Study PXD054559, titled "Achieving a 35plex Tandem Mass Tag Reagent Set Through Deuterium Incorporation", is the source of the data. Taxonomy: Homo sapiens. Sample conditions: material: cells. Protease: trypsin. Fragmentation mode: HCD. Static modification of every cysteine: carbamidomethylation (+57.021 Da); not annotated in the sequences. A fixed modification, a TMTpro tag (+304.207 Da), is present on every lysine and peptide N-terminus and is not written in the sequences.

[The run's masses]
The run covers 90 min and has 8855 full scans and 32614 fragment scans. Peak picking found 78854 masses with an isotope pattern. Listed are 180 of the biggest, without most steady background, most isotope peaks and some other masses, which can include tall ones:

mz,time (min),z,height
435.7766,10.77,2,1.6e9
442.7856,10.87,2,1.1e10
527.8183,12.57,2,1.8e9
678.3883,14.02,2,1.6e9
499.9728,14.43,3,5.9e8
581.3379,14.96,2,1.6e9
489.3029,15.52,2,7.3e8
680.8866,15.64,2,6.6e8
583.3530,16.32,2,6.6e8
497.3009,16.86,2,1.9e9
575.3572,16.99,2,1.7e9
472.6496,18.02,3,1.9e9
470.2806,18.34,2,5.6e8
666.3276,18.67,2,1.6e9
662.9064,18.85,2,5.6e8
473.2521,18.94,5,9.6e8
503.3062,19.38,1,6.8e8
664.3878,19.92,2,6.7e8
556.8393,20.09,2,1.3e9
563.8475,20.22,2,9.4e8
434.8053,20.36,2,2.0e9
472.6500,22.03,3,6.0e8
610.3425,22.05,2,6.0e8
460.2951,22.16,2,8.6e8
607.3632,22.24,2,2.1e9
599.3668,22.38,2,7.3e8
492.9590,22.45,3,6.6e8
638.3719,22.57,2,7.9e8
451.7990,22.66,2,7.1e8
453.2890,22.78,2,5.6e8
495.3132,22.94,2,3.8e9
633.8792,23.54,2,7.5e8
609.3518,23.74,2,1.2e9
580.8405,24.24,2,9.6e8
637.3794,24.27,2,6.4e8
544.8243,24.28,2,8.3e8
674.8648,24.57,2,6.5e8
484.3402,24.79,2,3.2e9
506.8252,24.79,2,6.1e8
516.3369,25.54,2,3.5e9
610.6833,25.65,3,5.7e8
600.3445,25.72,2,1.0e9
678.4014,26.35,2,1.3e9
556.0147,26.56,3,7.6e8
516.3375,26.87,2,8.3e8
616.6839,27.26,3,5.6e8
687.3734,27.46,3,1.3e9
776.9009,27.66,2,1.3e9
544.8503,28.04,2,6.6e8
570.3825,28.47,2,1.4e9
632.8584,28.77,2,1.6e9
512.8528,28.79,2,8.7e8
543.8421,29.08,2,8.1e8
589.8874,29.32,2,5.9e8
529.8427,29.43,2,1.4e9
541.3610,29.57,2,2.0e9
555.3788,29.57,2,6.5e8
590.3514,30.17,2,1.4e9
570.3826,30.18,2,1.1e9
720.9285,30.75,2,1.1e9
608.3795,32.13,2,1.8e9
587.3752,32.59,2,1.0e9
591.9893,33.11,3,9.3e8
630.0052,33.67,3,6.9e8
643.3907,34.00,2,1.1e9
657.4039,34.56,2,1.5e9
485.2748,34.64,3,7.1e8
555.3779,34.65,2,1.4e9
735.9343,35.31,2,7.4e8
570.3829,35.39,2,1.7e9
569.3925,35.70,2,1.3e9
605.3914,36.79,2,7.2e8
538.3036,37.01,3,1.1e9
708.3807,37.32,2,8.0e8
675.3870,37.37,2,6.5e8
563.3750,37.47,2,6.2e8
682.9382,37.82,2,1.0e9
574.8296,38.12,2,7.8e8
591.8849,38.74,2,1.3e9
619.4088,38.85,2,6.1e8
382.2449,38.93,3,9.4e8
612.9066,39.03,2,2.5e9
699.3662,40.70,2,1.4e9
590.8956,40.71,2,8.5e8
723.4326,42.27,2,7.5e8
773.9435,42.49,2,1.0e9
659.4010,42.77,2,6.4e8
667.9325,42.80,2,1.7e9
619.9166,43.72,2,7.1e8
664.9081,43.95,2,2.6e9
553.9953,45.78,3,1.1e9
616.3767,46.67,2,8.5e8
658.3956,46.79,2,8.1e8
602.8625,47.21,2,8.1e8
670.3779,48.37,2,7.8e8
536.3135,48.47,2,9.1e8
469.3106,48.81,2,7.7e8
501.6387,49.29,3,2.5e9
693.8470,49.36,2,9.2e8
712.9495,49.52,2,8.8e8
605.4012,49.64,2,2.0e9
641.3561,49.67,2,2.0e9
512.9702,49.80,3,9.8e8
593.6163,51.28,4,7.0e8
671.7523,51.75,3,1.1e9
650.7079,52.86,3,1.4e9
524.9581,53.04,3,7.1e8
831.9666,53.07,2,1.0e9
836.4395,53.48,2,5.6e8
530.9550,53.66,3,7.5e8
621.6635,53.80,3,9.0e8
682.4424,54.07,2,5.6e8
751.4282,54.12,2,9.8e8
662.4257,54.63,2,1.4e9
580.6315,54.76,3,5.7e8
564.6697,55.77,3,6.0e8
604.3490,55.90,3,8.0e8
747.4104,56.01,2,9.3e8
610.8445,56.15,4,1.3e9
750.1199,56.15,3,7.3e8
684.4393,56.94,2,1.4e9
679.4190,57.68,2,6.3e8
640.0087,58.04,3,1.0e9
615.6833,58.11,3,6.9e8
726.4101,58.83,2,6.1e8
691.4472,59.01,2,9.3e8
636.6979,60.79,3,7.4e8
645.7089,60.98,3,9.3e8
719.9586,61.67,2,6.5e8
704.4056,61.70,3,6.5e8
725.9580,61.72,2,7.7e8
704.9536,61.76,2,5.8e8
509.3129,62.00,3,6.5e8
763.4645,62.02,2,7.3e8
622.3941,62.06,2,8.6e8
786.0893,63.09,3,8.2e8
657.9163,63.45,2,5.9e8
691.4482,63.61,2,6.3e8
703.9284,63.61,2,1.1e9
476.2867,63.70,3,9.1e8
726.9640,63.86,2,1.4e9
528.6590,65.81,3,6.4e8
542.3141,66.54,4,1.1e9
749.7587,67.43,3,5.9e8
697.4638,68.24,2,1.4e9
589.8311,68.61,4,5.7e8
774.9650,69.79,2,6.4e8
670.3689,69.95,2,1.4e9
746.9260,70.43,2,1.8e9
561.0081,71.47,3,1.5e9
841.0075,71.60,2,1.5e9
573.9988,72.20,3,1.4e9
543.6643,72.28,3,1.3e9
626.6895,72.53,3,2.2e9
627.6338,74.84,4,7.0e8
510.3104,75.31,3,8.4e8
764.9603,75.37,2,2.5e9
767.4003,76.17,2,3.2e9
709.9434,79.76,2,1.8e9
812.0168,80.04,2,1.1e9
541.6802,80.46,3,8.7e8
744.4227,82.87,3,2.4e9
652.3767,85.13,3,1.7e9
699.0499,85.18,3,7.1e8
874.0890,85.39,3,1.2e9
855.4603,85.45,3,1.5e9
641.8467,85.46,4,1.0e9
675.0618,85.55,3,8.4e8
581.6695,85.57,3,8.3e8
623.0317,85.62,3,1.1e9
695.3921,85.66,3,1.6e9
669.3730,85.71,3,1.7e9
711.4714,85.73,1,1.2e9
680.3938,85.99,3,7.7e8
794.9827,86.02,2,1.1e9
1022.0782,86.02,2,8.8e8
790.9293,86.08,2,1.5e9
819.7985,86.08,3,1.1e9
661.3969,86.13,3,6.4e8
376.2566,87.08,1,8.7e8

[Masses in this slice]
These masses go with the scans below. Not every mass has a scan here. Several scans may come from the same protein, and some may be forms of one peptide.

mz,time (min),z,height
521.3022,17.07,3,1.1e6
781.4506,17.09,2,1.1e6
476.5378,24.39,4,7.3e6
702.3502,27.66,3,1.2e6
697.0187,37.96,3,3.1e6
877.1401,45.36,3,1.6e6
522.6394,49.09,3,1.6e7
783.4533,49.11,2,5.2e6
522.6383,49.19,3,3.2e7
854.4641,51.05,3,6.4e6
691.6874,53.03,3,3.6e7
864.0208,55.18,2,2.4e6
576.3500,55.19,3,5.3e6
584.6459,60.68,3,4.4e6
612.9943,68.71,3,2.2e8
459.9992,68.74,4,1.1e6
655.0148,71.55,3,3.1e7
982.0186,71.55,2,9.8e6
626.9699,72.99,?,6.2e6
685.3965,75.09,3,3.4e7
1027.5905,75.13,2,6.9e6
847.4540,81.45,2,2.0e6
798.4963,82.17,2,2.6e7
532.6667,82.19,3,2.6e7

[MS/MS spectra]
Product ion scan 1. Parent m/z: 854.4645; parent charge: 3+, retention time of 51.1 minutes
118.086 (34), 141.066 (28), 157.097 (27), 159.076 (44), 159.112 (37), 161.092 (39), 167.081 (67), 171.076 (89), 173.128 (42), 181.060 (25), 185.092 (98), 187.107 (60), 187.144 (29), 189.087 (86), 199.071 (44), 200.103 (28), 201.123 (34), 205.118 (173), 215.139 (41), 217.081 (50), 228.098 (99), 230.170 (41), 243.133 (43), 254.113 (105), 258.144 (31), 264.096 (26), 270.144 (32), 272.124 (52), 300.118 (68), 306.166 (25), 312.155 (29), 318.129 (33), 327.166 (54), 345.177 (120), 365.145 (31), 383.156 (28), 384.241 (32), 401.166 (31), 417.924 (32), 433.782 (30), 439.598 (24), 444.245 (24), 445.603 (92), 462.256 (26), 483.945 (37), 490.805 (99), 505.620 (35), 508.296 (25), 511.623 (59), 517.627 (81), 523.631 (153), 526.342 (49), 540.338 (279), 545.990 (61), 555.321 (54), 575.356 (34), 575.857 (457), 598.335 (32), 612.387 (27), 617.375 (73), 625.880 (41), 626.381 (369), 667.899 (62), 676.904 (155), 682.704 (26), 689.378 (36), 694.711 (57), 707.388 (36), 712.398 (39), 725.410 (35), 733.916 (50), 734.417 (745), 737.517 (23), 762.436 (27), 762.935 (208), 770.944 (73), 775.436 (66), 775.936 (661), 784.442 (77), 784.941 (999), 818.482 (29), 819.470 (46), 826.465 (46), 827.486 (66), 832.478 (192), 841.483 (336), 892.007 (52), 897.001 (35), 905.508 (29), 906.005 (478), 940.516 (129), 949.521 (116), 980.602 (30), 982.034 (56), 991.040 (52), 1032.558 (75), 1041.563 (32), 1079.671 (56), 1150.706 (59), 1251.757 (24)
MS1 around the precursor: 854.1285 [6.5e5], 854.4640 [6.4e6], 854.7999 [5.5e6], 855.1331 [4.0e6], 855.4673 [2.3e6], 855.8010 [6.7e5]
Assignments:
118.09: y1+ +V
205.12: y2+ +S
306.17: y3+ +T
462.26: y5+ +VG
737.52: b1+ +K
433.78: b2++ +E
980.60: b3+ +N
490.81: b3++
1079.67: b4+ +V
540.34: b4++
1150.71: b5+ +A
575.86: b5++
1251.76: b6+ +T
626.38: b6++
676.90: b7++ +T
734.42: b8++ +D
784.94: b9++ +T
841.48: b10++ +L
906.01: b11++ +E
949.52: b12++ +S
187.11: y2-H2O+
345.18: y4-H2O+
444.25: y5-H2O+
617.38: b6-H2O++
667.90: b7-H2O++
725.41: b8-H2O++
775.94: b9-H2O++
832.48: b10-H2O++
897.00: b11-H2O++
940.52: b12-H2O++
991.04: b13-H2O++
1041.56: b14-H2O++
141.07: internal-GT-H2O
157.10: internal-VG
159.08: internal-GT
161.09: internal-ST-CO
171.08: internal-ST-H2O
173.13: internal-TV-CO
187.14: internal-TL-CO
189.09: internal-ST
199.07: internal-TD-H2O
201.12: internal-TV
215.14: internal-TL
217.08: internal-TD
243.13: internal-LE
258.14: internal-TVG
300.12: internal-TTD-H2O
318.13: internal-TTD
Best match: KENVATTDTLESTTVGTSV - 0.99
From: Lysine--tRNA ligase (KARS1, Q15046)

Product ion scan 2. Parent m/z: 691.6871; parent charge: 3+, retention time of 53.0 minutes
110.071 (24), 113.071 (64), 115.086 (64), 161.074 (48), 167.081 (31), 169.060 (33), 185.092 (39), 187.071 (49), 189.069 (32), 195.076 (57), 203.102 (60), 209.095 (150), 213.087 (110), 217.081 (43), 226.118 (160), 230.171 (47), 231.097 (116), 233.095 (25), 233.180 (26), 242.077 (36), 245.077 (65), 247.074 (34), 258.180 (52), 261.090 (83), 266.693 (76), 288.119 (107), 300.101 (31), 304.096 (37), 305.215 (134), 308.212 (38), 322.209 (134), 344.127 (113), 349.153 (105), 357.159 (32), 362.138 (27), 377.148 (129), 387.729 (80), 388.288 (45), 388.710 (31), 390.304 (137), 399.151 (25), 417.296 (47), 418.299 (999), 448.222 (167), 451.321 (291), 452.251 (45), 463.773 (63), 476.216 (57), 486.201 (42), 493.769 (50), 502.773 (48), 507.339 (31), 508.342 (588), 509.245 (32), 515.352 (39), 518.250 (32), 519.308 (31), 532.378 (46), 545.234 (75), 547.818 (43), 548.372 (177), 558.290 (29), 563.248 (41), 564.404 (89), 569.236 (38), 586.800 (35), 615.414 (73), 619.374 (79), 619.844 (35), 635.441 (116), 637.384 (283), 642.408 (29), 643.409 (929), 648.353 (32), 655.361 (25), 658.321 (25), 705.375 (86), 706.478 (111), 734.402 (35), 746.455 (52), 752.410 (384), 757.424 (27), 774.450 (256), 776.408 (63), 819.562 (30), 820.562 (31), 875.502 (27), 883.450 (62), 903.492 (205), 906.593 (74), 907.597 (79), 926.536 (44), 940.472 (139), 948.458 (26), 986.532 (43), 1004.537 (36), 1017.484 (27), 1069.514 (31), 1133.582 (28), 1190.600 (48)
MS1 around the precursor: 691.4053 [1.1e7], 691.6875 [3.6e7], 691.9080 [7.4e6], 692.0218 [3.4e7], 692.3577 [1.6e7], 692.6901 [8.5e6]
Assignments:
451.32: y1+ +K
508.34: y2+ +G
637.38: y3+ +E
752.41: y4+ +D
883.45: y5+ +M
940.47: y6+ +G
1069.51: y7+ +E
418.30: b1+ +L
515.35: b2+ +P
643.41: b3+ +Q
774.45: b4+ +M
903.49: b5+ +E
1004.54: b6+ +T
1133.58: b7+ +E
1190.60: b8+ +G
619.37: y3-H2O+
734.40: y4-H2O+
757.42: b4-NH3+
986.53: b6-H2O+
390.30: a1+
615.41: a3+
746.46: a4+
875.50: a5+
161.07: internal-GM-CO
169.06: internal-EG-H2O
187.07: internal-EG
189.07: internal-GM
203.10: internal-ET-CO
213.09: internal-ET-H2O
217.08: internal-DE-CO
226.12: internal-PQ
231.10: internal-ET
233.10: internal-ME-CO
245.08: internal-DE
247.07: internal-MD
261.09: internal-ME
288.12: internal-TEG
304.10: internal-GMD
344.13: internal-MET-H2O
357.16: internal-PQM
362.14: internal-MET
486.20: internal-PQME
305.22: tag ion
Best match: LPQMETEGMDEGK - 0.99
From: E3 ubiquitin-protein ligase UBR4 (UBR4, Q5T4S7)

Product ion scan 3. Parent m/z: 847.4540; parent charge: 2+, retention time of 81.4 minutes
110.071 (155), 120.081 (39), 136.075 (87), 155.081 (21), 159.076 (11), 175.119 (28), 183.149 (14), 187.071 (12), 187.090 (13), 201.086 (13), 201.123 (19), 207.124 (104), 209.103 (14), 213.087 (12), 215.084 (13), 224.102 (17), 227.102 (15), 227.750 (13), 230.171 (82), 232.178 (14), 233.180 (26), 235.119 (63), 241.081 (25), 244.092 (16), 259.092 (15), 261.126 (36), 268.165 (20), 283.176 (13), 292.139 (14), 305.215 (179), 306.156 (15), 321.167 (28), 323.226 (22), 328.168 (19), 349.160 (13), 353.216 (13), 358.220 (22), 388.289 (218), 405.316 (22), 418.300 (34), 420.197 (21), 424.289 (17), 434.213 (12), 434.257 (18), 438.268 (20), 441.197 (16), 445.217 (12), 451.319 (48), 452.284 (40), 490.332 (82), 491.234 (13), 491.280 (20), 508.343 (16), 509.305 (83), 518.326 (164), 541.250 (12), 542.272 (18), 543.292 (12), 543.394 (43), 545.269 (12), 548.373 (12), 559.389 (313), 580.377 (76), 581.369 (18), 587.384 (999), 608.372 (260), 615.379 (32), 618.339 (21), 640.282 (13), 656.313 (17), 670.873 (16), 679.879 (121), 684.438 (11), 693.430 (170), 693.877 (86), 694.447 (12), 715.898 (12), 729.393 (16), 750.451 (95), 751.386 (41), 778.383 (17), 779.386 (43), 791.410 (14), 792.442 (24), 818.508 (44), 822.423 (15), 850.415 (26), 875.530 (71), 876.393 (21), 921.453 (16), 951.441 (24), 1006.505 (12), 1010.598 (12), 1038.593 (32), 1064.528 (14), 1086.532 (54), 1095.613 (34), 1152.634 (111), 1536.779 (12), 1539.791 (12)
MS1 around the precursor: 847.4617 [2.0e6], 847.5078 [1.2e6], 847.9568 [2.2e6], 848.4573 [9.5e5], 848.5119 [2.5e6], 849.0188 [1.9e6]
Assignments:
445.22: y4+
542.27: y5+ +P
656.31: y7+ +GG
876.39: y9+ +GY
1086.53: y11+ +PL
452.28: b1+ +F
509.31: b2+ +G
608.37: b3+ +V
818.51: b5+ +PL
875.53: b6+ +G
1038.59: b7+ +Y
1095.61: b8+ +G
1152.63: b9+ +G
693.88: b11++ +PH
729.39: b12++ +A
424.29: a1+
580.38: a3+
1010.60: a7+
268.17: internal-PLG
292.14: internal-GPH
306.16: internal-PHA
349.16: internal-GGPH
545.27: internal-PLGYGG
110.07: immonium H
120.08: immonium F
136.08: immonium Y
305.22: tag ion
Best match: FGVPLGYGGPHAAF - 0.99
From: Glycine dehydrogenase (decarboxylating), mitochondrial (GLDC, P23378)

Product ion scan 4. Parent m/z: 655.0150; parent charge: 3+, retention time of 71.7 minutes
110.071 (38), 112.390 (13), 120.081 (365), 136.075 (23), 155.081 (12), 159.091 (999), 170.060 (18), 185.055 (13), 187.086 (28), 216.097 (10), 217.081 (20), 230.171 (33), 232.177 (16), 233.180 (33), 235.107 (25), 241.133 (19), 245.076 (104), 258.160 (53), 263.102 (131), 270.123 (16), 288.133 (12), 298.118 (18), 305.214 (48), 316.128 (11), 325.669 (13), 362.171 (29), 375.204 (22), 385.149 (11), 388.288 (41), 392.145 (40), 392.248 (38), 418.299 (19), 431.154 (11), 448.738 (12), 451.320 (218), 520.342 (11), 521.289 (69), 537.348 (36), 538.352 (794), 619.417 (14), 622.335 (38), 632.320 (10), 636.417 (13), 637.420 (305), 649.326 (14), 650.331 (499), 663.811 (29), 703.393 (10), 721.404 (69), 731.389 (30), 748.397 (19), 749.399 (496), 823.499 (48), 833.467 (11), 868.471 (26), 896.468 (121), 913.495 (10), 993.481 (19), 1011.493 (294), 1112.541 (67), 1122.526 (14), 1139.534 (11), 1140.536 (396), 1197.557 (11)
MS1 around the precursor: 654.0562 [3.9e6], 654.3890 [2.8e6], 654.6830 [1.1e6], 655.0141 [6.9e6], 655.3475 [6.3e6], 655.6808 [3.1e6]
Assignments:
451.32: y1+ +K
538.35: y2+ +S
637.42: y3+ +V
823.50: y4+ +W
392.25: b1+ +S
521.29: b2+ +E
650.33: b3+ +E
749.40: b4+ +V
896.47: b5+ +F
1011.49: b6+ +D
1140.54: b7+ +E
520.34: y2-H2O+
632.32: b3-H2O+
731.39: b4-H2O+
993.48: b6-H2O+
1122.53: b7-H2O+
622.34: a3+
721.40: a4+
868.47: a5+
1112.54: a7+
217.08: internal-DE-CO
235.11: internal-FD-CO
245.08: internal-DE
263.10: internal-FD
288.13: internal-EW-CO
298.12: internal-EW-H2O
316.13: internal-EW
362.17: internal-VFD
392.15: internal-FDE
431.15: internal-DEW
120.08: immonium F
159.09: immonium W
305.21: tag ion
Best match: SEEVFDEWVSK - 0.99
From: Oxysterol-binding protein-related protein 3 (OSBPL3, Q9H4L5)

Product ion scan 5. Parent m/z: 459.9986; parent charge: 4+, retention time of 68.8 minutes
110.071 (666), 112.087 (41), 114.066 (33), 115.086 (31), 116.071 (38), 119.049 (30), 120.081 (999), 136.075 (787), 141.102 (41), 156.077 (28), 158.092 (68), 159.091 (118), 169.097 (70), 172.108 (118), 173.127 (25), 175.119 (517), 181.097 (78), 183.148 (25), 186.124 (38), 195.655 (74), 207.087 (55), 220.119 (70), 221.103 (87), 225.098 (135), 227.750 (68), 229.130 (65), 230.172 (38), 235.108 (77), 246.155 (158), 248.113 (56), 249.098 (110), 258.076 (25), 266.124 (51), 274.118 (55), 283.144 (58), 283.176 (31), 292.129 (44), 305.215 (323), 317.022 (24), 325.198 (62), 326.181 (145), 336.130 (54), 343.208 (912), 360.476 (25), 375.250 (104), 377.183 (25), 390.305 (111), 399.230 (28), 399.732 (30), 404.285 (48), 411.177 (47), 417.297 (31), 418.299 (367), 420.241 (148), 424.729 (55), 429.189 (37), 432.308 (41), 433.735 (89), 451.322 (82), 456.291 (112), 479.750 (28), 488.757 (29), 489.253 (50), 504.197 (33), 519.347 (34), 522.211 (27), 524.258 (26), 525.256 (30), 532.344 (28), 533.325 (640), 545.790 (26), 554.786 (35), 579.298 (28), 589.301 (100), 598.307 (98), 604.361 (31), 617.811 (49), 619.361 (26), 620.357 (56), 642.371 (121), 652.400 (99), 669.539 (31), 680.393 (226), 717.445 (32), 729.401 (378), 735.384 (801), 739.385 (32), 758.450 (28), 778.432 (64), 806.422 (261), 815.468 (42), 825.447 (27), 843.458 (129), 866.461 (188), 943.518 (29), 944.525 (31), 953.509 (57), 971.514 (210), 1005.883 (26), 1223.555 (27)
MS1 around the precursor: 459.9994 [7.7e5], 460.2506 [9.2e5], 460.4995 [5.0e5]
Assignments:
175.12: y1+ +R
246.16: y2+ +A
343.21: y3+ +P
172.11: y3++
456.29: y4+ +L
642.37: y5+ +W
729.40: y6+ +S
866.46: y7+ +H
433.74: y7++
579.30: y9++ +YQ
418.30: b1+ +L
533.33: b2+ +D
680.39: b3+ +F
843.46: b4+ +Y
971.51: b5+ +Q
554.79: b6++ +H
598.31: b7++ +S
158.09: y1-NH3+
229.13: y2-NH3+
325.20: y3-H2O+
326.18: y3-NH3+
424.73: y7-H2O++
488.76: y8-H2O++
489.25: y8-NH3++
825.45: b4-H2O+
953.51: b5-H2O+
545.79: b6-H2O++
589.30: b7-H2O++
390.31: a1+
652.40: a3+
943.52: a5+
141.10: internal-PA-CO
169.10: internal-PA
207.09: internal-HS-H2O
225.10: internal-HS
266.12: internal-QH
274.12: internal-SW
292.13: internal-YQ
411.18: internal-HSW
429.19: internal-YQH
524.26: internal-HSWL
110.07: immonium H
112.09: immonium R-NH3
120.08: immonium F
136.08: immonium Y
159.09: immonium W
305.22: tag ion
944.53: a5+ M+1
Best match: LDFYQHSWLPAR - 0.99
From: MYG1 exonuclease (MYG1, Q9HB07)

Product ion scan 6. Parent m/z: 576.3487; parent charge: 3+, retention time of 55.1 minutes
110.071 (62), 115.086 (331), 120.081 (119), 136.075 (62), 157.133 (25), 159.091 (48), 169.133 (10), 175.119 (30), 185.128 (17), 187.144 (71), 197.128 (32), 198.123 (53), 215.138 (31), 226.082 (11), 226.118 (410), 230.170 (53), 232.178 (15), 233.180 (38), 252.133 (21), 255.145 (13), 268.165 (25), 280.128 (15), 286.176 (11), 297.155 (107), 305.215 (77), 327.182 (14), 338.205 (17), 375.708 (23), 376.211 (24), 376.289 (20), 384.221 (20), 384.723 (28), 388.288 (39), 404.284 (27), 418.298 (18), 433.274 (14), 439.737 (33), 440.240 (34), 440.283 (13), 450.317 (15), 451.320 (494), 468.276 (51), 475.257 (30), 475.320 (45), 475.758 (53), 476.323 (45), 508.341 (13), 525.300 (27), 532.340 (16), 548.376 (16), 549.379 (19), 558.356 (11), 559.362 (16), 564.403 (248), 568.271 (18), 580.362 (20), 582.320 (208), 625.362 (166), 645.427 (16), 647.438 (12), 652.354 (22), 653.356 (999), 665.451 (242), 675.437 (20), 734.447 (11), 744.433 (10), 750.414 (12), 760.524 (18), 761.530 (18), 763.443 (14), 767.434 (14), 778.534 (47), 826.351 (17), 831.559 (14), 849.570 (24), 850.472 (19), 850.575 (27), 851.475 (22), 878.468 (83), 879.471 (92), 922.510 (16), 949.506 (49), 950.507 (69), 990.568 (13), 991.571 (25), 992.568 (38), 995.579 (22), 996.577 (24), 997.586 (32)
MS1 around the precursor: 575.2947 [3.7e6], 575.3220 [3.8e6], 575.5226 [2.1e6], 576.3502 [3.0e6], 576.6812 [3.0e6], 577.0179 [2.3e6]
Assignments:
451.32: y1+ +K
564.40: y2+ +L
665.45: y3+ +T
778.53: y4+ +L
849.57: y5+ +A
468.28: b1+ +Y
525.30: b2+ +G
582.32: b3+ +G
653.36: b4+ +A
750.41: b5+ +P
878.47: b6+ +Q
949.51: b7+ +A
647.44: y3-H2O+
760.52: y4-H2O+
831.56: y5-H2O+
440.28: a1+
625.36: a4+
850.47: a6+
157.13: internal-AL-CO
185.13: internal-AL
187.14: internal-LT-CO
197.13: internal-LT-H2O
198.12: internal-PQ-CO
215.14: internal-LT
226.12: internal-PQ
268.17: internal-ALT-H2O
286.18: internal-ALT
297.16: internal-APQ
136.08: immonium Y
305.22: tag ion
879.47: b6+ M+1
Best match: YGGAPQALTLK - 0.99
From: AP-2 complex subunit alpha-1 (AP2A1, O95782)

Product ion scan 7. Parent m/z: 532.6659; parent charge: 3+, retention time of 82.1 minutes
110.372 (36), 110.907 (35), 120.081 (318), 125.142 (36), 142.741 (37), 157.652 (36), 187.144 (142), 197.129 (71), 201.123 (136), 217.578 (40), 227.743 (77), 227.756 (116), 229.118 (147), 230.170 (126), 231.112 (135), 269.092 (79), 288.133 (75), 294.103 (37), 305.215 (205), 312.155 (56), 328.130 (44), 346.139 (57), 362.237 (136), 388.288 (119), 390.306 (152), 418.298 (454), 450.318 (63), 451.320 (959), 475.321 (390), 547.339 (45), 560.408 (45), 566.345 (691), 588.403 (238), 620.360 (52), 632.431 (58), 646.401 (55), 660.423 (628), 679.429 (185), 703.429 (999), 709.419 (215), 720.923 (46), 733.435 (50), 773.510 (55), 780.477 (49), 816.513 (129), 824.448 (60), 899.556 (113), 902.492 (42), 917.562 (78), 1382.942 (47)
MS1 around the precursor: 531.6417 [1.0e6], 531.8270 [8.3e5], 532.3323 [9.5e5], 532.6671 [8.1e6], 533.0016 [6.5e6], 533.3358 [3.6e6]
Assignments:
451.32: y1+ +K
566.35: y2+ +D
679.43: y3+ +L
780.48: y4+ +T
362.24: b1+ +G
475.32: b2+ +L
588.40: b3+ +I
703.43: b4+ +D
816.51: b5+ +L
917.56: b6+ +T
899.56: b6-H2O+
560.41: a3+
201.12: internal-ID-CO
229.12: internal-ID
305.22: tag ion
Best match: GLIDLTLDK - 0.99
From: Interferon-related developmental regulator 1 (IFRD1, O00458)

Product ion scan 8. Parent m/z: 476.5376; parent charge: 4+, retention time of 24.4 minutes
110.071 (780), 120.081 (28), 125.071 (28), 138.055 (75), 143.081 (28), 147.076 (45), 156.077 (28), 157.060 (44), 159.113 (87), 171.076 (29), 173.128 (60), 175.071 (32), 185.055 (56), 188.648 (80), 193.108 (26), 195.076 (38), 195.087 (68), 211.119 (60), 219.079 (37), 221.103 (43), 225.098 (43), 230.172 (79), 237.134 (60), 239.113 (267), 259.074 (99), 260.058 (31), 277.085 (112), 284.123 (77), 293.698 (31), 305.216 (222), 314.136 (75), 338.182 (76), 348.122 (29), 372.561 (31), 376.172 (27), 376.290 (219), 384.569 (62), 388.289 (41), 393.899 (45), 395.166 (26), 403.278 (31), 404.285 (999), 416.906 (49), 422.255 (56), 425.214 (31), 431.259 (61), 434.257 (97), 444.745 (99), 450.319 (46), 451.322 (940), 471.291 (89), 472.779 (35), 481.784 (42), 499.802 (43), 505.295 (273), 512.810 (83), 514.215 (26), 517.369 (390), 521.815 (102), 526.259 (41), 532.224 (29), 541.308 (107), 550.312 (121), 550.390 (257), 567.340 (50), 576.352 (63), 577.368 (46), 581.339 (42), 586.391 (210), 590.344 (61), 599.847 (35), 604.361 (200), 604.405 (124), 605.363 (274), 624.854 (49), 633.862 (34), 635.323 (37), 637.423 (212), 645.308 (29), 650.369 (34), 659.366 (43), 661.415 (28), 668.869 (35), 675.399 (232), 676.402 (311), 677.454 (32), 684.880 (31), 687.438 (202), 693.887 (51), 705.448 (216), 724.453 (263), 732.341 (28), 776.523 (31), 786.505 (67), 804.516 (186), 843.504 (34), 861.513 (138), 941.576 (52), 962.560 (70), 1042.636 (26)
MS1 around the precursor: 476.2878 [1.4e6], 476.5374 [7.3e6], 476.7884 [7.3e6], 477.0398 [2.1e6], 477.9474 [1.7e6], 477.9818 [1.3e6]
Assignments:
451.32: y1+ +K
550.39: y2+ +V
637.42: y3+ +S
724.45: y4+ +S
861.51: y5+ +H
431.26: y5++
962.56: y6+ +T
481.78: y6++
550.31: y7++ +H
599.85: y8++ +V
650.37: y9++ +T
693.89: y10++ +S
404.29: b1+ +V
517.37: b2+ +L
604.41: b3+ +S
705.45: b4+ +T
804.52: b5+ +V
941.58: b6+ +H
471.29: b6++
521.82: b7++ +T
590.34: b8++ +H
393.90: b8+++
633.86: b9++ +S
843.50: y5-H2O+
422.26: y5-H2O++
472.78: y6-H2O++
541.31: y7-H2O++
684.88: y10-H2O++
586.39: b3-H2O+
687.44: b4-H2O+
786.51: b5-H2O+
512.81: b7-H2O++
581.34: b8-H2O++
624.85: b9-H2O++
376.29: a1+
677.45: a4+
776.52: a5+
147.08: internal-SS-CO
157.06: internal-SS-H2O
175.07: internal-SS
211.12: internal-HT-CO
221.10: internal-HT-H2O
225.10: internal-HS
237.13: internal-VH
239.11: internal-HT
338.18: internal-TVH
376.17: internal-HTH
425.21: internal-STVH
110.07: immonium H
305.22: tag ion
Best match: VLSTVHTHSSVK - 0.99
From: Aminoacyl tRNA synthase complex-interacting multifunctional protein 2 (AIMP2, Q13155)

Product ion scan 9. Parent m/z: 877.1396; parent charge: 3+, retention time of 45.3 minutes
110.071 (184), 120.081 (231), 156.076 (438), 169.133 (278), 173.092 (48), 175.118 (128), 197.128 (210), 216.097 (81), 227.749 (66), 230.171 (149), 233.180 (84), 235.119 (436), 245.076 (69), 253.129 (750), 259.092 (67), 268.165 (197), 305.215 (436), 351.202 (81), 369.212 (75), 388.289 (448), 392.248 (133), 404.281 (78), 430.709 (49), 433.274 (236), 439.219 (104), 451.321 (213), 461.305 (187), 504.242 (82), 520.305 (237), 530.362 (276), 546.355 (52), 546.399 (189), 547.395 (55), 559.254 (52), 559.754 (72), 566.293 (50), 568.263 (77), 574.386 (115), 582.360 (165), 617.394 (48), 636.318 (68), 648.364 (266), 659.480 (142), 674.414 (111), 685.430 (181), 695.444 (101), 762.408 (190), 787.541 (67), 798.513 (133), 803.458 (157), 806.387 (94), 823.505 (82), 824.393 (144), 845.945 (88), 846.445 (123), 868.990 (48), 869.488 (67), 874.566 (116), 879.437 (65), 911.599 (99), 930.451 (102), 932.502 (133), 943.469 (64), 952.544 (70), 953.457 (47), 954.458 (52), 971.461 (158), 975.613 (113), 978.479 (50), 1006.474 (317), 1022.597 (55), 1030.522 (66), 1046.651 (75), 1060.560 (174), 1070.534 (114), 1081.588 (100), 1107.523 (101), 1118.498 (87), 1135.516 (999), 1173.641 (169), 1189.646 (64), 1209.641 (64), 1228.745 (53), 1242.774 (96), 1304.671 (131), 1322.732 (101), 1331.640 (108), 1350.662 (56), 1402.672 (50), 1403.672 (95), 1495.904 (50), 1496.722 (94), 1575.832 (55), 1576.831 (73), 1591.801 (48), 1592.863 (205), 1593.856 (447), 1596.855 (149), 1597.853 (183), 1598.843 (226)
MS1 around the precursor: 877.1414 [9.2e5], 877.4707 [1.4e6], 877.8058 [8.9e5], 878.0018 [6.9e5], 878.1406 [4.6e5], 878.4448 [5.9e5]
Assignments:
156.08: y1+ +H
253.13: y2+ +P
685.43: y3+ +K
798.51: y4+ +L
911.60: y5+ +L
392.25: b1+ +S
520.31: b2+ +Q
648.36: b3+ +Q
762.41: b4+ +N
1006.47: b6+ +DE
1135.52: b7+ +E
1331.64: b9+ +PV
1402.67: b10+ +A
235.12: y2-H2O+
803.46: y12-H2O++
1118.50: b7-NH3+
978.48: a6+
1107.52: a7+
268.17: internal-PVA
369.21: internal-PVAT
659.48: internal-LLK
110.07: immonium H
305.22: tag ion
Best match: SQQNDEEPVATSQLLKPH - 0.99
From: E3 ubiquitin-protein ligase UBR4 (UBR4, Q5T4S7)

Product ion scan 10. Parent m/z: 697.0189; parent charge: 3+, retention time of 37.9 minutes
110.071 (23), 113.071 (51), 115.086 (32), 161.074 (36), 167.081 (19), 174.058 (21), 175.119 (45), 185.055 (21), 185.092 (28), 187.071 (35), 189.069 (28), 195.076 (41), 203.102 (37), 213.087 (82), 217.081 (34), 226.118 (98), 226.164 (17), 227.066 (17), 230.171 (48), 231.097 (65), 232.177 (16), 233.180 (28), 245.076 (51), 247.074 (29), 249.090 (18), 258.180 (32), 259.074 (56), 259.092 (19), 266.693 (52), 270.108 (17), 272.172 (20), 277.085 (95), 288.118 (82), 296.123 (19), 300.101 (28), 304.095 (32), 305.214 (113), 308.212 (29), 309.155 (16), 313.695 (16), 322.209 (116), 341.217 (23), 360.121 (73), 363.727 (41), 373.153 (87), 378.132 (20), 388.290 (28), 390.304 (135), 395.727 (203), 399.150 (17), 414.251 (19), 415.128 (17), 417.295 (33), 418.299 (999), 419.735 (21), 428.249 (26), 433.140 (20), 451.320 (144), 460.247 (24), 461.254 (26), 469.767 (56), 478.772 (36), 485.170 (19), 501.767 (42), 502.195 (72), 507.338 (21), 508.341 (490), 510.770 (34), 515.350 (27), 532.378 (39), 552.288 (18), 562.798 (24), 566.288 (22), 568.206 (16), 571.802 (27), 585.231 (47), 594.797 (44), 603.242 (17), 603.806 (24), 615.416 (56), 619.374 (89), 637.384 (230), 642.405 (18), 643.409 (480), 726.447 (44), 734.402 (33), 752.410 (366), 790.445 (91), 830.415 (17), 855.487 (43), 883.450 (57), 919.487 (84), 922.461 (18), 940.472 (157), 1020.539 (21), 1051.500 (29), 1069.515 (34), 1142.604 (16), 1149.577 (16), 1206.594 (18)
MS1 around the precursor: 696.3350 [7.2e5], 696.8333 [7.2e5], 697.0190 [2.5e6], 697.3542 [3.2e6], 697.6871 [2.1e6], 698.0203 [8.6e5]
Compared with scan 2, the neutral mass is about 16.00 Da heavier. Recurring here: scan 2's b3+, y1+, y2+, y3+, y4+, y5+, y6+ and y7+. Moved by the same mass: scan 2's b4+ to 790.45, b5+ to 919.49, b6+ to 1020.54, b7+ to 1149.58, b8+ to 1206.59.
Assignments:
451.32: y1+ +K
226.16: y1++
508.34: y2+ +G
637.38: y3+ +E
752.41: y4+ +D
883.45: y5+ +M
940.47: y6+ +G
1069.52: y7+ +E
418.30: b1+ +L
515.35: b2+ +P
643.41: b3+ +Q
790.45: b4+ +M(+15.99)
919.49: b5+ +E
1020.54: b6+ +T
1149.58: b7+ +E
1206.59: b8+ +G
619.37: y3-H2O+
734.40: y4-H2O+
922.46: y6-H2O+
1051.50: y7-H2O+
726.45: b4-CH4SO+
855.49: b5-CH4SO+
1142.60: b8-CH4SO+
390.30: a1+
615.42: a3+
161.07: internal-GM-CO
187.07: internal-EG
189.07: internal-GM
203.10: internal-ET-CO
213.09: internal-ET-H2O
217.08: internal-DE-CO
226.12: internal-PQ
227.07: internal-DE-H2O
231.10: internal-ET
245.08: internal-DE
247.07: internal-MD
249.09: internal-M(+15.99)E-CO
259.07: internal-M(+15.99)E-H2O
270.11: internal-TEG-H2O
277.09: internal-M(+15.99)E
288.12: internal-TEG
304.10: internal-GMD
360.12: internal-M(+15.99)ET-H2O
373.15: internal-PQM(+15.99)
378.13: internal-M(+15.99)ET
433.14: internal-EGMD
502.20: internal-PQM(+15.99)E
603.24: internal-PQM(+15.99)ET
305.21: tag ion
Best match: LPQM(+15.99)ETEGMDEGK - 0.99
From: E3 ubiquitin-protein ligase UBR4 (UBR4, Q5T4S7)

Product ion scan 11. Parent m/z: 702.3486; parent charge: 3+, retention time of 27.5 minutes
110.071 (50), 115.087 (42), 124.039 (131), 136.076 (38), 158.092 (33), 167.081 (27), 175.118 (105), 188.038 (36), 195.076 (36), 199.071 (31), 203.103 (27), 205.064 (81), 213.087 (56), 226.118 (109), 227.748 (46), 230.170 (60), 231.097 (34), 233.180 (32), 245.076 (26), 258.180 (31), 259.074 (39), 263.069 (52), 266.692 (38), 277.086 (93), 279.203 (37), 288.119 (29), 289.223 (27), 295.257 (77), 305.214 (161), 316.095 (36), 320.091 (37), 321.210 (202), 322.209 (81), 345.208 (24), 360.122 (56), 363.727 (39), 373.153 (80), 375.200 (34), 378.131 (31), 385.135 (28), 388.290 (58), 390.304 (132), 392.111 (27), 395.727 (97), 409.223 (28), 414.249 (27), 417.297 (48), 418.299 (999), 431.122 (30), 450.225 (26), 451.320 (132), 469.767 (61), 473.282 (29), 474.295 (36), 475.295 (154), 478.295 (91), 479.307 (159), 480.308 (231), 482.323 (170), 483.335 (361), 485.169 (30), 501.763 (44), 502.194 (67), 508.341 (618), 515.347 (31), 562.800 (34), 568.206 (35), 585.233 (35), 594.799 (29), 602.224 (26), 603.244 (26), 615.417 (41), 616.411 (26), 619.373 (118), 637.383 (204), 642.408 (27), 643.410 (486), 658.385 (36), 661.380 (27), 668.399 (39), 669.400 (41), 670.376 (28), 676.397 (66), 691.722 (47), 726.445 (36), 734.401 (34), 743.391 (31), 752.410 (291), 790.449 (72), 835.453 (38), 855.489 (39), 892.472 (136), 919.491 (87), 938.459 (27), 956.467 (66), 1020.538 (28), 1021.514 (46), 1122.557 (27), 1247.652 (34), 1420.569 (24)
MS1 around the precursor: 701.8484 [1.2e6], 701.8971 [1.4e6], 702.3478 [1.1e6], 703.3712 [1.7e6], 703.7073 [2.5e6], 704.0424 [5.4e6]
Against scan 10, the neutral mass is about 15.99 Da heavier. Shared peaks include that scan's b3+, b4+, b5+, b6+, y1+, y2+, y3+ and y4+. Shifted by that mass: scan 10's y6+ to 956.47.
Assignments:
451.32: y1+ +K
508.34: y2+ +G
637.38: y3+ +E
752.41: y4+ +D
450.23: y5++ +M(+15.99)
956.47: y6+ +G
418.30: b1+ +L
515.35: b2+ +P
643.41: b3+ +Q
790.45: b4+ +M(+15.99)
919.49: b5+ +E
1020.54: b6+ +T
619.37: y3-H2O+
734.40: y4-H2O+
835.45: y5-CH4SO+
892.47: y6-CH4SO+
938.46: y6-H2O+
1021.51: y7-CH4SO+
1122.56: y8-CH4SO+
726.45: b4-CH4SO+
855.49: b5-CH4SO+
390.30: a1+
615.42: a3+
203.10: internal-ET-CO
205.06: internal-GM(+15.99)
213.09: internal-ET-H2O
226.12: internal-PQ
231.10: internal-ET
245.08: internal-DE
259.07: internal-M(+15.99)E-H2O
263.07: internal-M(+15.99)D
277.09: internal-M(+15.99)E
288.12: internal-TEG
320.09: internal-GM(+15.99)D
360.12: internal-M(+15.99)ET-H2O
373.15: internal-PQM(+15.99)
378.13: internal-M(+15.99)ET
392.11: internal-M(+15.99)DE
502.19: internal-PQM(+15.99)E
603.24: internal-PQM(+15.99)ET
305.21: tag ion
Best match: LPQM(+15.99)ETEGM(+15.99)DEGK - 0.99
From: E3 ubiquitin-protein ligase UBR4 (UBR4, Q5T4S7)

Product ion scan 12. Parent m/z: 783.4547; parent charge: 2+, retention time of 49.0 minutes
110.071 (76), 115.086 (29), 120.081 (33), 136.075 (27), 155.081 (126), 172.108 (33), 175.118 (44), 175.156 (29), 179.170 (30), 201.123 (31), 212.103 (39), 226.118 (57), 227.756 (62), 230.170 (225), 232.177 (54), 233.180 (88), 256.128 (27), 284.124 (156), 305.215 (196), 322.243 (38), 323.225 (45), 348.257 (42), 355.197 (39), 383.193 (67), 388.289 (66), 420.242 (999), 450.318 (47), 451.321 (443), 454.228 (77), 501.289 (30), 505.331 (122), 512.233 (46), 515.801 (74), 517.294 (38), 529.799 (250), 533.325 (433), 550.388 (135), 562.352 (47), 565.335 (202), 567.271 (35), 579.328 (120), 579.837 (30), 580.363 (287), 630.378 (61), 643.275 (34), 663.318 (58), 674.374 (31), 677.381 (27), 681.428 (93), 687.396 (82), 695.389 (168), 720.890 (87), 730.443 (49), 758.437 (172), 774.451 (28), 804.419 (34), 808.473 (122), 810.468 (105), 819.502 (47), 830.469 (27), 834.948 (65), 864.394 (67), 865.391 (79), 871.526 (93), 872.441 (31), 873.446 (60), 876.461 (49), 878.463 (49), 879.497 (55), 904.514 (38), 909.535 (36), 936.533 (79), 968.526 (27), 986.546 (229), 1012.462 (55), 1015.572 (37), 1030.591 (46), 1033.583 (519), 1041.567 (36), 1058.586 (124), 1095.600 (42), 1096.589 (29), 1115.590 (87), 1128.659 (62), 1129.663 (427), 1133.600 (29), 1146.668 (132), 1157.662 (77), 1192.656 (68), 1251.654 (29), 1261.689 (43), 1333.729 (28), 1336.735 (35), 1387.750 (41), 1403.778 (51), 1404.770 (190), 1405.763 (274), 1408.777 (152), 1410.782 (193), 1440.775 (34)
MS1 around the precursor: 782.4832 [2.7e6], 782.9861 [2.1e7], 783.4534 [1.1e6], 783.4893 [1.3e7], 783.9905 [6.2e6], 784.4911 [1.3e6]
Assignments:
451.32: y1+ +K
580.36: y2+ +E
695.39: y3+ +D
808.47: y4+ +L
936.53: y6+ +GA
1033.58: y7+ +P
517.29: y7++
1146.67: y8+ +L
420.24: b1+ +D
533.33: b2+ +L
630.38: b3+ +P
687.40: b4+ +G
758.44: b5+ +A
871.53: b6+ +L
986.55: b7+ +D
1115.59: b8+ +E
562.35: y2-H2O+
677.38: y3-H2O+
1015.57: y7-H2O+
1128.66: y8-H2O+
505.33: a2+
730.44: a5+
774.45: p-H2O++
155.08: internal-PG
226.12: internal-PGA
454.23: internal-PGALD
305.22: tag ion
Best match: DLPGALDEK - 0.99
From: ADP-ribosylation factor-like protein 8A (ARL8A, Q96BM9)
Further peaks fit a co-eluting peptide: RTEGVGPGVPGEVEMVK (3+), giving y2+ 550.39, y3+ 681.43, y4+ 810.47, b6+ 904.51, y5+ 909.54, b8+ 1058.59, y7+ 1095.60, b9+ 1157.66, y8+ 1192.66, b12+ 1440.78

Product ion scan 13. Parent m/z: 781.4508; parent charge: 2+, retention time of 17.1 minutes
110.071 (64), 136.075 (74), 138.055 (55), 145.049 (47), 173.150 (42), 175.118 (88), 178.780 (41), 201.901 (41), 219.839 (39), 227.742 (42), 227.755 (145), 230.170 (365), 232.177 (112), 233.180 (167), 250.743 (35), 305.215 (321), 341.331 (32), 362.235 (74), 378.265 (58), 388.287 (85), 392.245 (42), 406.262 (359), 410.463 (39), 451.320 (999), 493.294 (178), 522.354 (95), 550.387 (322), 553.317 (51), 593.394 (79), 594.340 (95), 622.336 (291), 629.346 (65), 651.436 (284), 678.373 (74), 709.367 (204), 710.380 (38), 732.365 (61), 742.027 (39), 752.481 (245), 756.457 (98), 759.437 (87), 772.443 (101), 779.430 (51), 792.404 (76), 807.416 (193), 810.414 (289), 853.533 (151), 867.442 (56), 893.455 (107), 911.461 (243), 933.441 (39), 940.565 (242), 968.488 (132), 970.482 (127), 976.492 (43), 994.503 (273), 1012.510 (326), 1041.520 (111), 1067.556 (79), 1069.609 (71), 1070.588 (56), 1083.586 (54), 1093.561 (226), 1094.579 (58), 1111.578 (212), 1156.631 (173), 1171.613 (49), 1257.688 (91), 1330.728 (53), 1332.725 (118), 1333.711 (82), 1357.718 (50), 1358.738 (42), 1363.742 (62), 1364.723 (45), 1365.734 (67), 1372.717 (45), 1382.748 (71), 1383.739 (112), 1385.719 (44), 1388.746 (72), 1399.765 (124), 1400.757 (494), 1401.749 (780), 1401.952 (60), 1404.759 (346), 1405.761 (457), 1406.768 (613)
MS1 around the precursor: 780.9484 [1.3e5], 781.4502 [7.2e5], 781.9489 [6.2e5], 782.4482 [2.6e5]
Assignments:
451.32: y1+ +K
550.39: y2+ +V
651.44: y3+ +T
752.48: y4+ +T
853.53: y5+ +T
940.57: y6+ +S
1069.61: y7+ +E
1156.63: y8+ +S
406.26: b1+ +T
493.29: b2+ +S
622.34: b3+ +E
709.37: b4+ +S
810.41: b5+ +T
911.46: b6+ +T
1012.51: b7+ +T
1111.58: b8+ +V
792.40: b5-H2O+
893.46: b6-H2O+
994.50: b7-H2O+
1093.56: b8-H2O+
378.27: a1+
594.34: a3+
1083.59: a8+
772.44: p-H2O++
305.22: tag ion
Best match: TSESTTTVK - 0.99
From: Erbin (ERBIN, Q96RT1)

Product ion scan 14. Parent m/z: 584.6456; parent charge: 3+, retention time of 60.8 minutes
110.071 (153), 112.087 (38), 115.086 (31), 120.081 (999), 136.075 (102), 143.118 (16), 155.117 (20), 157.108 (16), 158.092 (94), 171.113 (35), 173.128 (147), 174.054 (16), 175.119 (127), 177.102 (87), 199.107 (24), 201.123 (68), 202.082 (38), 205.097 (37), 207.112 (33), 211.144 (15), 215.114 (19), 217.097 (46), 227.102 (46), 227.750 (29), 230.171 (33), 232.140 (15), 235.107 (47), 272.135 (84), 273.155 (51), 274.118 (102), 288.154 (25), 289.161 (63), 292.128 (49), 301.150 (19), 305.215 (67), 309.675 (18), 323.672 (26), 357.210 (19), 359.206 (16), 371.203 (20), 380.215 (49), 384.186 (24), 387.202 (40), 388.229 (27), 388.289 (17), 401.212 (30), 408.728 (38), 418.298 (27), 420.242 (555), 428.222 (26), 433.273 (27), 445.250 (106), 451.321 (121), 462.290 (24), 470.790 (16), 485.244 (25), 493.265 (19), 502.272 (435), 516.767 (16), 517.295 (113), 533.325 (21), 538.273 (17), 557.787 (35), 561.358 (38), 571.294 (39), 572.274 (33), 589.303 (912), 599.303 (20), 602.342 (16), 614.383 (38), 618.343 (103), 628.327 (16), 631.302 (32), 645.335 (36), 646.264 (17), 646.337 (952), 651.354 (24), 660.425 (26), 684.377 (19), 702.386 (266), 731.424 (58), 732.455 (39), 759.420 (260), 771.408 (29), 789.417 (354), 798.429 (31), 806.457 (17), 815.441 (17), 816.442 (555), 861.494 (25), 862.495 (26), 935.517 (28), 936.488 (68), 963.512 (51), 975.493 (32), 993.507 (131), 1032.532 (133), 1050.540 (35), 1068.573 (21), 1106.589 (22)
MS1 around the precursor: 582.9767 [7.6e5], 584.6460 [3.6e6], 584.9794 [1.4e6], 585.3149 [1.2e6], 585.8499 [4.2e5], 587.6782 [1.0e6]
Assignments:
175.12: y1+ +R
232.14: y2+ +G
289.16: y3+ +G
388.23: y4+ +V
445.25: y5+ +G
502.27: y6+ +G
589.30: y7+ +S
702.39: y8+ +I
789.42: y9+ +S
936.49: y10+ +F
993.51: y11+ +G
1106.59: y12+ +L
420.24: b1+ +D
517.30: b2+ +P
646.34: b3+ +E
759.42: b4+ +L
816.44: b5+ +G
963.51: b6+ +F
1050.54: b7+ +S
157.11: y1-H2O+
158.09: y1-NH3+
215.11: y2-NH3+
272.14: y3-NH3+
371.20: y4-NH3+
428.22: y5-NH3+
485.24: y6-NH3+
571.29: y7-H2O+
572.27: y7-NH3+
684.38: y8-H2O+
771.41: y9-H2O+
975.49: y11-H2O+
628.33: b3-H2O+
798.43: b5-H2O+
1032.53: b7-H2O+
618.34: a3+
731.42: a4+
935.52: a6+
143.12: internal-LG-CO
171.11: internal-LG
173.13: internal-SI-CO
177.10: internal-GF-CO
199.11: internal-PE-CO
201.12: internal-SI
202.08: internal-SGG
205.10: internal-GF
207.11: internal-FS-CO
217.10: internal-FS-H2O
227.10: internal-PE
235.11: internal-FS
274.12: internal-GFS-H2O
288.15: internal-SIS
292.13: internal-GFS
301.15: internal-SGGV
112.09: immonium R-NH3
120.08: immonium F
305.22: tag ion
Best match: DPELGFSISGGVGGR - 0.99
From: Erbin (ERBIN, Q96RT1)

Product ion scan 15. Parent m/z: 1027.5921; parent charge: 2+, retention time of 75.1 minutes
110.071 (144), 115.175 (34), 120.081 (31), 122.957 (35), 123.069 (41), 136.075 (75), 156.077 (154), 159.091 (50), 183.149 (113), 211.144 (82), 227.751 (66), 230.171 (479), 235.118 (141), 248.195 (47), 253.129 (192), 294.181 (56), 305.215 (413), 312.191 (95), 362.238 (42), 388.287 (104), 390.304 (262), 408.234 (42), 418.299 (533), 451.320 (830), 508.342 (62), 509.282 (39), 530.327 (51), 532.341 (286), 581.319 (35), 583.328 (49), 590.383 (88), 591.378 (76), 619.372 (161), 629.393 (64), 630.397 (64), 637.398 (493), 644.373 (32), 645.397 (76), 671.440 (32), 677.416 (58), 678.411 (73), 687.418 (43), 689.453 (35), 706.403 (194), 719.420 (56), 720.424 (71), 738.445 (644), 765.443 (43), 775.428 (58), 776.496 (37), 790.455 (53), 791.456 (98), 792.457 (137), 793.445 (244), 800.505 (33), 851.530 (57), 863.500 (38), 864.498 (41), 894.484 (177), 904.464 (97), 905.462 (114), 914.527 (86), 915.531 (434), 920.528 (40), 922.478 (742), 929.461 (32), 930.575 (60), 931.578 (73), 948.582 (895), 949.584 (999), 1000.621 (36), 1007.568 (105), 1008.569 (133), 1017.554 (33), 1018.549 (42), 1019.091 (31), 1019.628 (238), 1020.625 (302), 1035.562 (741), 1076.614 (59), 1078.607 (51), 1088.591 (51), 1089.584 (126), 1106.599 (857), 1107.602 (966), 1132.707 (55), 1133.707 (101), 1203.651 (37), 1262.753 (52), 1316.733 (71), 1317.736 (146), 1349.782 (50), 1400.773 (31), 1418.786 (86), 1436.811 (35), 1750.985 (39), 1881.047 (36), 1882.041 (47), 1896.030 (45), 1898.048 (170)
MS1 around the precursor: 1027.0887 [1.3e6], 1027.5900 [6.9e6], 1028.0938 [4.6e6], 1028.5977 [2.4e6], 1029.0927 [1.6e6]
Assignments:
451.32: y1+ +K
637.40: y2+ +W
738.45: y3+ +T
851.53: y4+ +I
948.58: y5+ +P
1019.63: y6+ +A
1132.71: y7+ +L
418.30: b1+ +L
532.34: b2+ +N
619.37: b3+ +S
706.40: b4+ +S
922.48: b6+ +SE
1035.56: b7+ +L
1106.60: b8+ +A
1203.65: b9+ +P
1316.73: b10+ +I
930.58: y5-H2O+
1418.79: y10-NH3+
775.43: b5-H2O+
904.46: b6-H2O+
1017.55: b7-H2O+
1088.59: b8-H2O+
390.30: a1+
591.38: a3+
678.41: a4+
894.48: a6+
1007.57: a7+
1078.61: a8+
183.15: internal-PI-CO
211.14: internal-PI
294.18: internal-PIT-H2O
312.19: internal-PIT
159.09: immonium W
305.22: tag ion
949.58: y5+ M+1
1008.57: a7+ M+1
1018.55: b7-H2O+ M+1
1020.63: y6+ M+1
1107.60: b8+ M+1
Best match: LNSSSELAPITWK - 0.99
From: Glycine dehydrogenase (decarboxylating), mitochondrial (GLDC, P23378)

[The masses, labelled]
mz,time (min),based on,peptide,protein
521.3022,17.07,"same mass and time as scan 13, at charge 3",TSESTTTVK,ERBIN
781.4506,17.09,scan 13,TSESTTTVK,ERBIN
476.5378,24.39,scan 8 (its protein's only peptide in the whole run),VLSTVHTHSSVK,AIMP2 (rests on one peptide)
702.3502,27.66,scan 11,LPQM(+15.99)ETEGM(+15.99)DEGK,UBR4
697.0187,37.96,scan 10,LPQM(+15.99)ETEGMDEGK,UBR4
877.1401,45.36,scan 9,SQQNDEEPVATSQLLKPH,UBR4
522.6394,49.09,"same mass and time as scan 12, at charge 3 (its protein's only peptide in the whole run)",DLPGALDEK,ARL8A (rests on one peptide)
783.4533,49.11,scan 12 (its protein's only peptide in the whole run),DLPGALDEK,ARL8A (rests on one peptide)
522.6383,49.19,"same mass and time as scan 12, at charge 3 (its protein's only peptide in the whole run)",DLPGALDEK,ARL8A (rests on one peptide)
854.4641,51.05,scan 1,KENVATTDTLESTTVGTSV,KARS1
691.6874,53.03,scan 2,LPQMETEGMDEGK,UBR4
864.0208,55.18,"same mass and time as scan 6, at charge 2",YGGAPQALTLK,AP2A1
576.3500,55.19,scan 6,YGGAPQALTLK,AP2A1
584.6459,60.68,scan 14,DPELGFSISGGVGGR,ERBIN
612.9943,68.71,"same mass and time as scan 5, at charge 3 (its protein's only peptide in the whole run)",LDFYQHSWLPAR,MYG1 (rests on one peptide)
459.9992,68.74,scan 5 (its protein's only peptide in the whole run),LDFYQHSWLPAR,MYG1 (rests on one peptide)
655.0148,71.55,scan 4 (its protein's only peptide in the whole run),SEEVFDEWVSK,OSBPL3 (rests on one peptide)
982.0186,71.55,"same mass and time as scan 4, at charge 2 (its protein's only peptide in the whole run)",SEEVFDEWVSK,OSBPL3 (rests on one peptide)
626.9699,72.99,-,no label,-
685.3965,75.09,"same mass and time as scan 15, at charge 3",LNSSSELAPITWK,GLDC
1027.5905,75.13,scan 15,LNSSSELAPITWK,GLDC
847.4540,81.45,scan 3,FGVPLGYGGPHAAF,GLDC
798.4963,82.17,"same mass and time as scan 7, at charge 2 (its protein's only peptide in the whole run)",GLIDLTLDK,IFRD1 (rests on one peptide)
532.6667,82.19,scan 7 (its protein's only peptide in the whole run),GLIDLTLDK,IFRD1 (rests on one peptide)

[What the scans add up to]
- Scans 2, 9, 10 and 11: 2 peptides of E3 ubiquitin-protein ligase UBR4 (UBR4, Q5T4S7). These scans cover residues 2596-2608 and 3111-3128 of its 5183 residues.
- Scans 3 and 15: 2 peptides of Glycine dehydrogenase (decarboxylating), mitochondrial (GLDC, P23378). These scans cover residues 320-333 and 562-574 of its 1020 residues.
- Scans 13 and 14: 2 peptides of Erbin (ERBIN, Q96RT1). These scans cover residues 535-543 and 1329-1343 of its 1412 residues.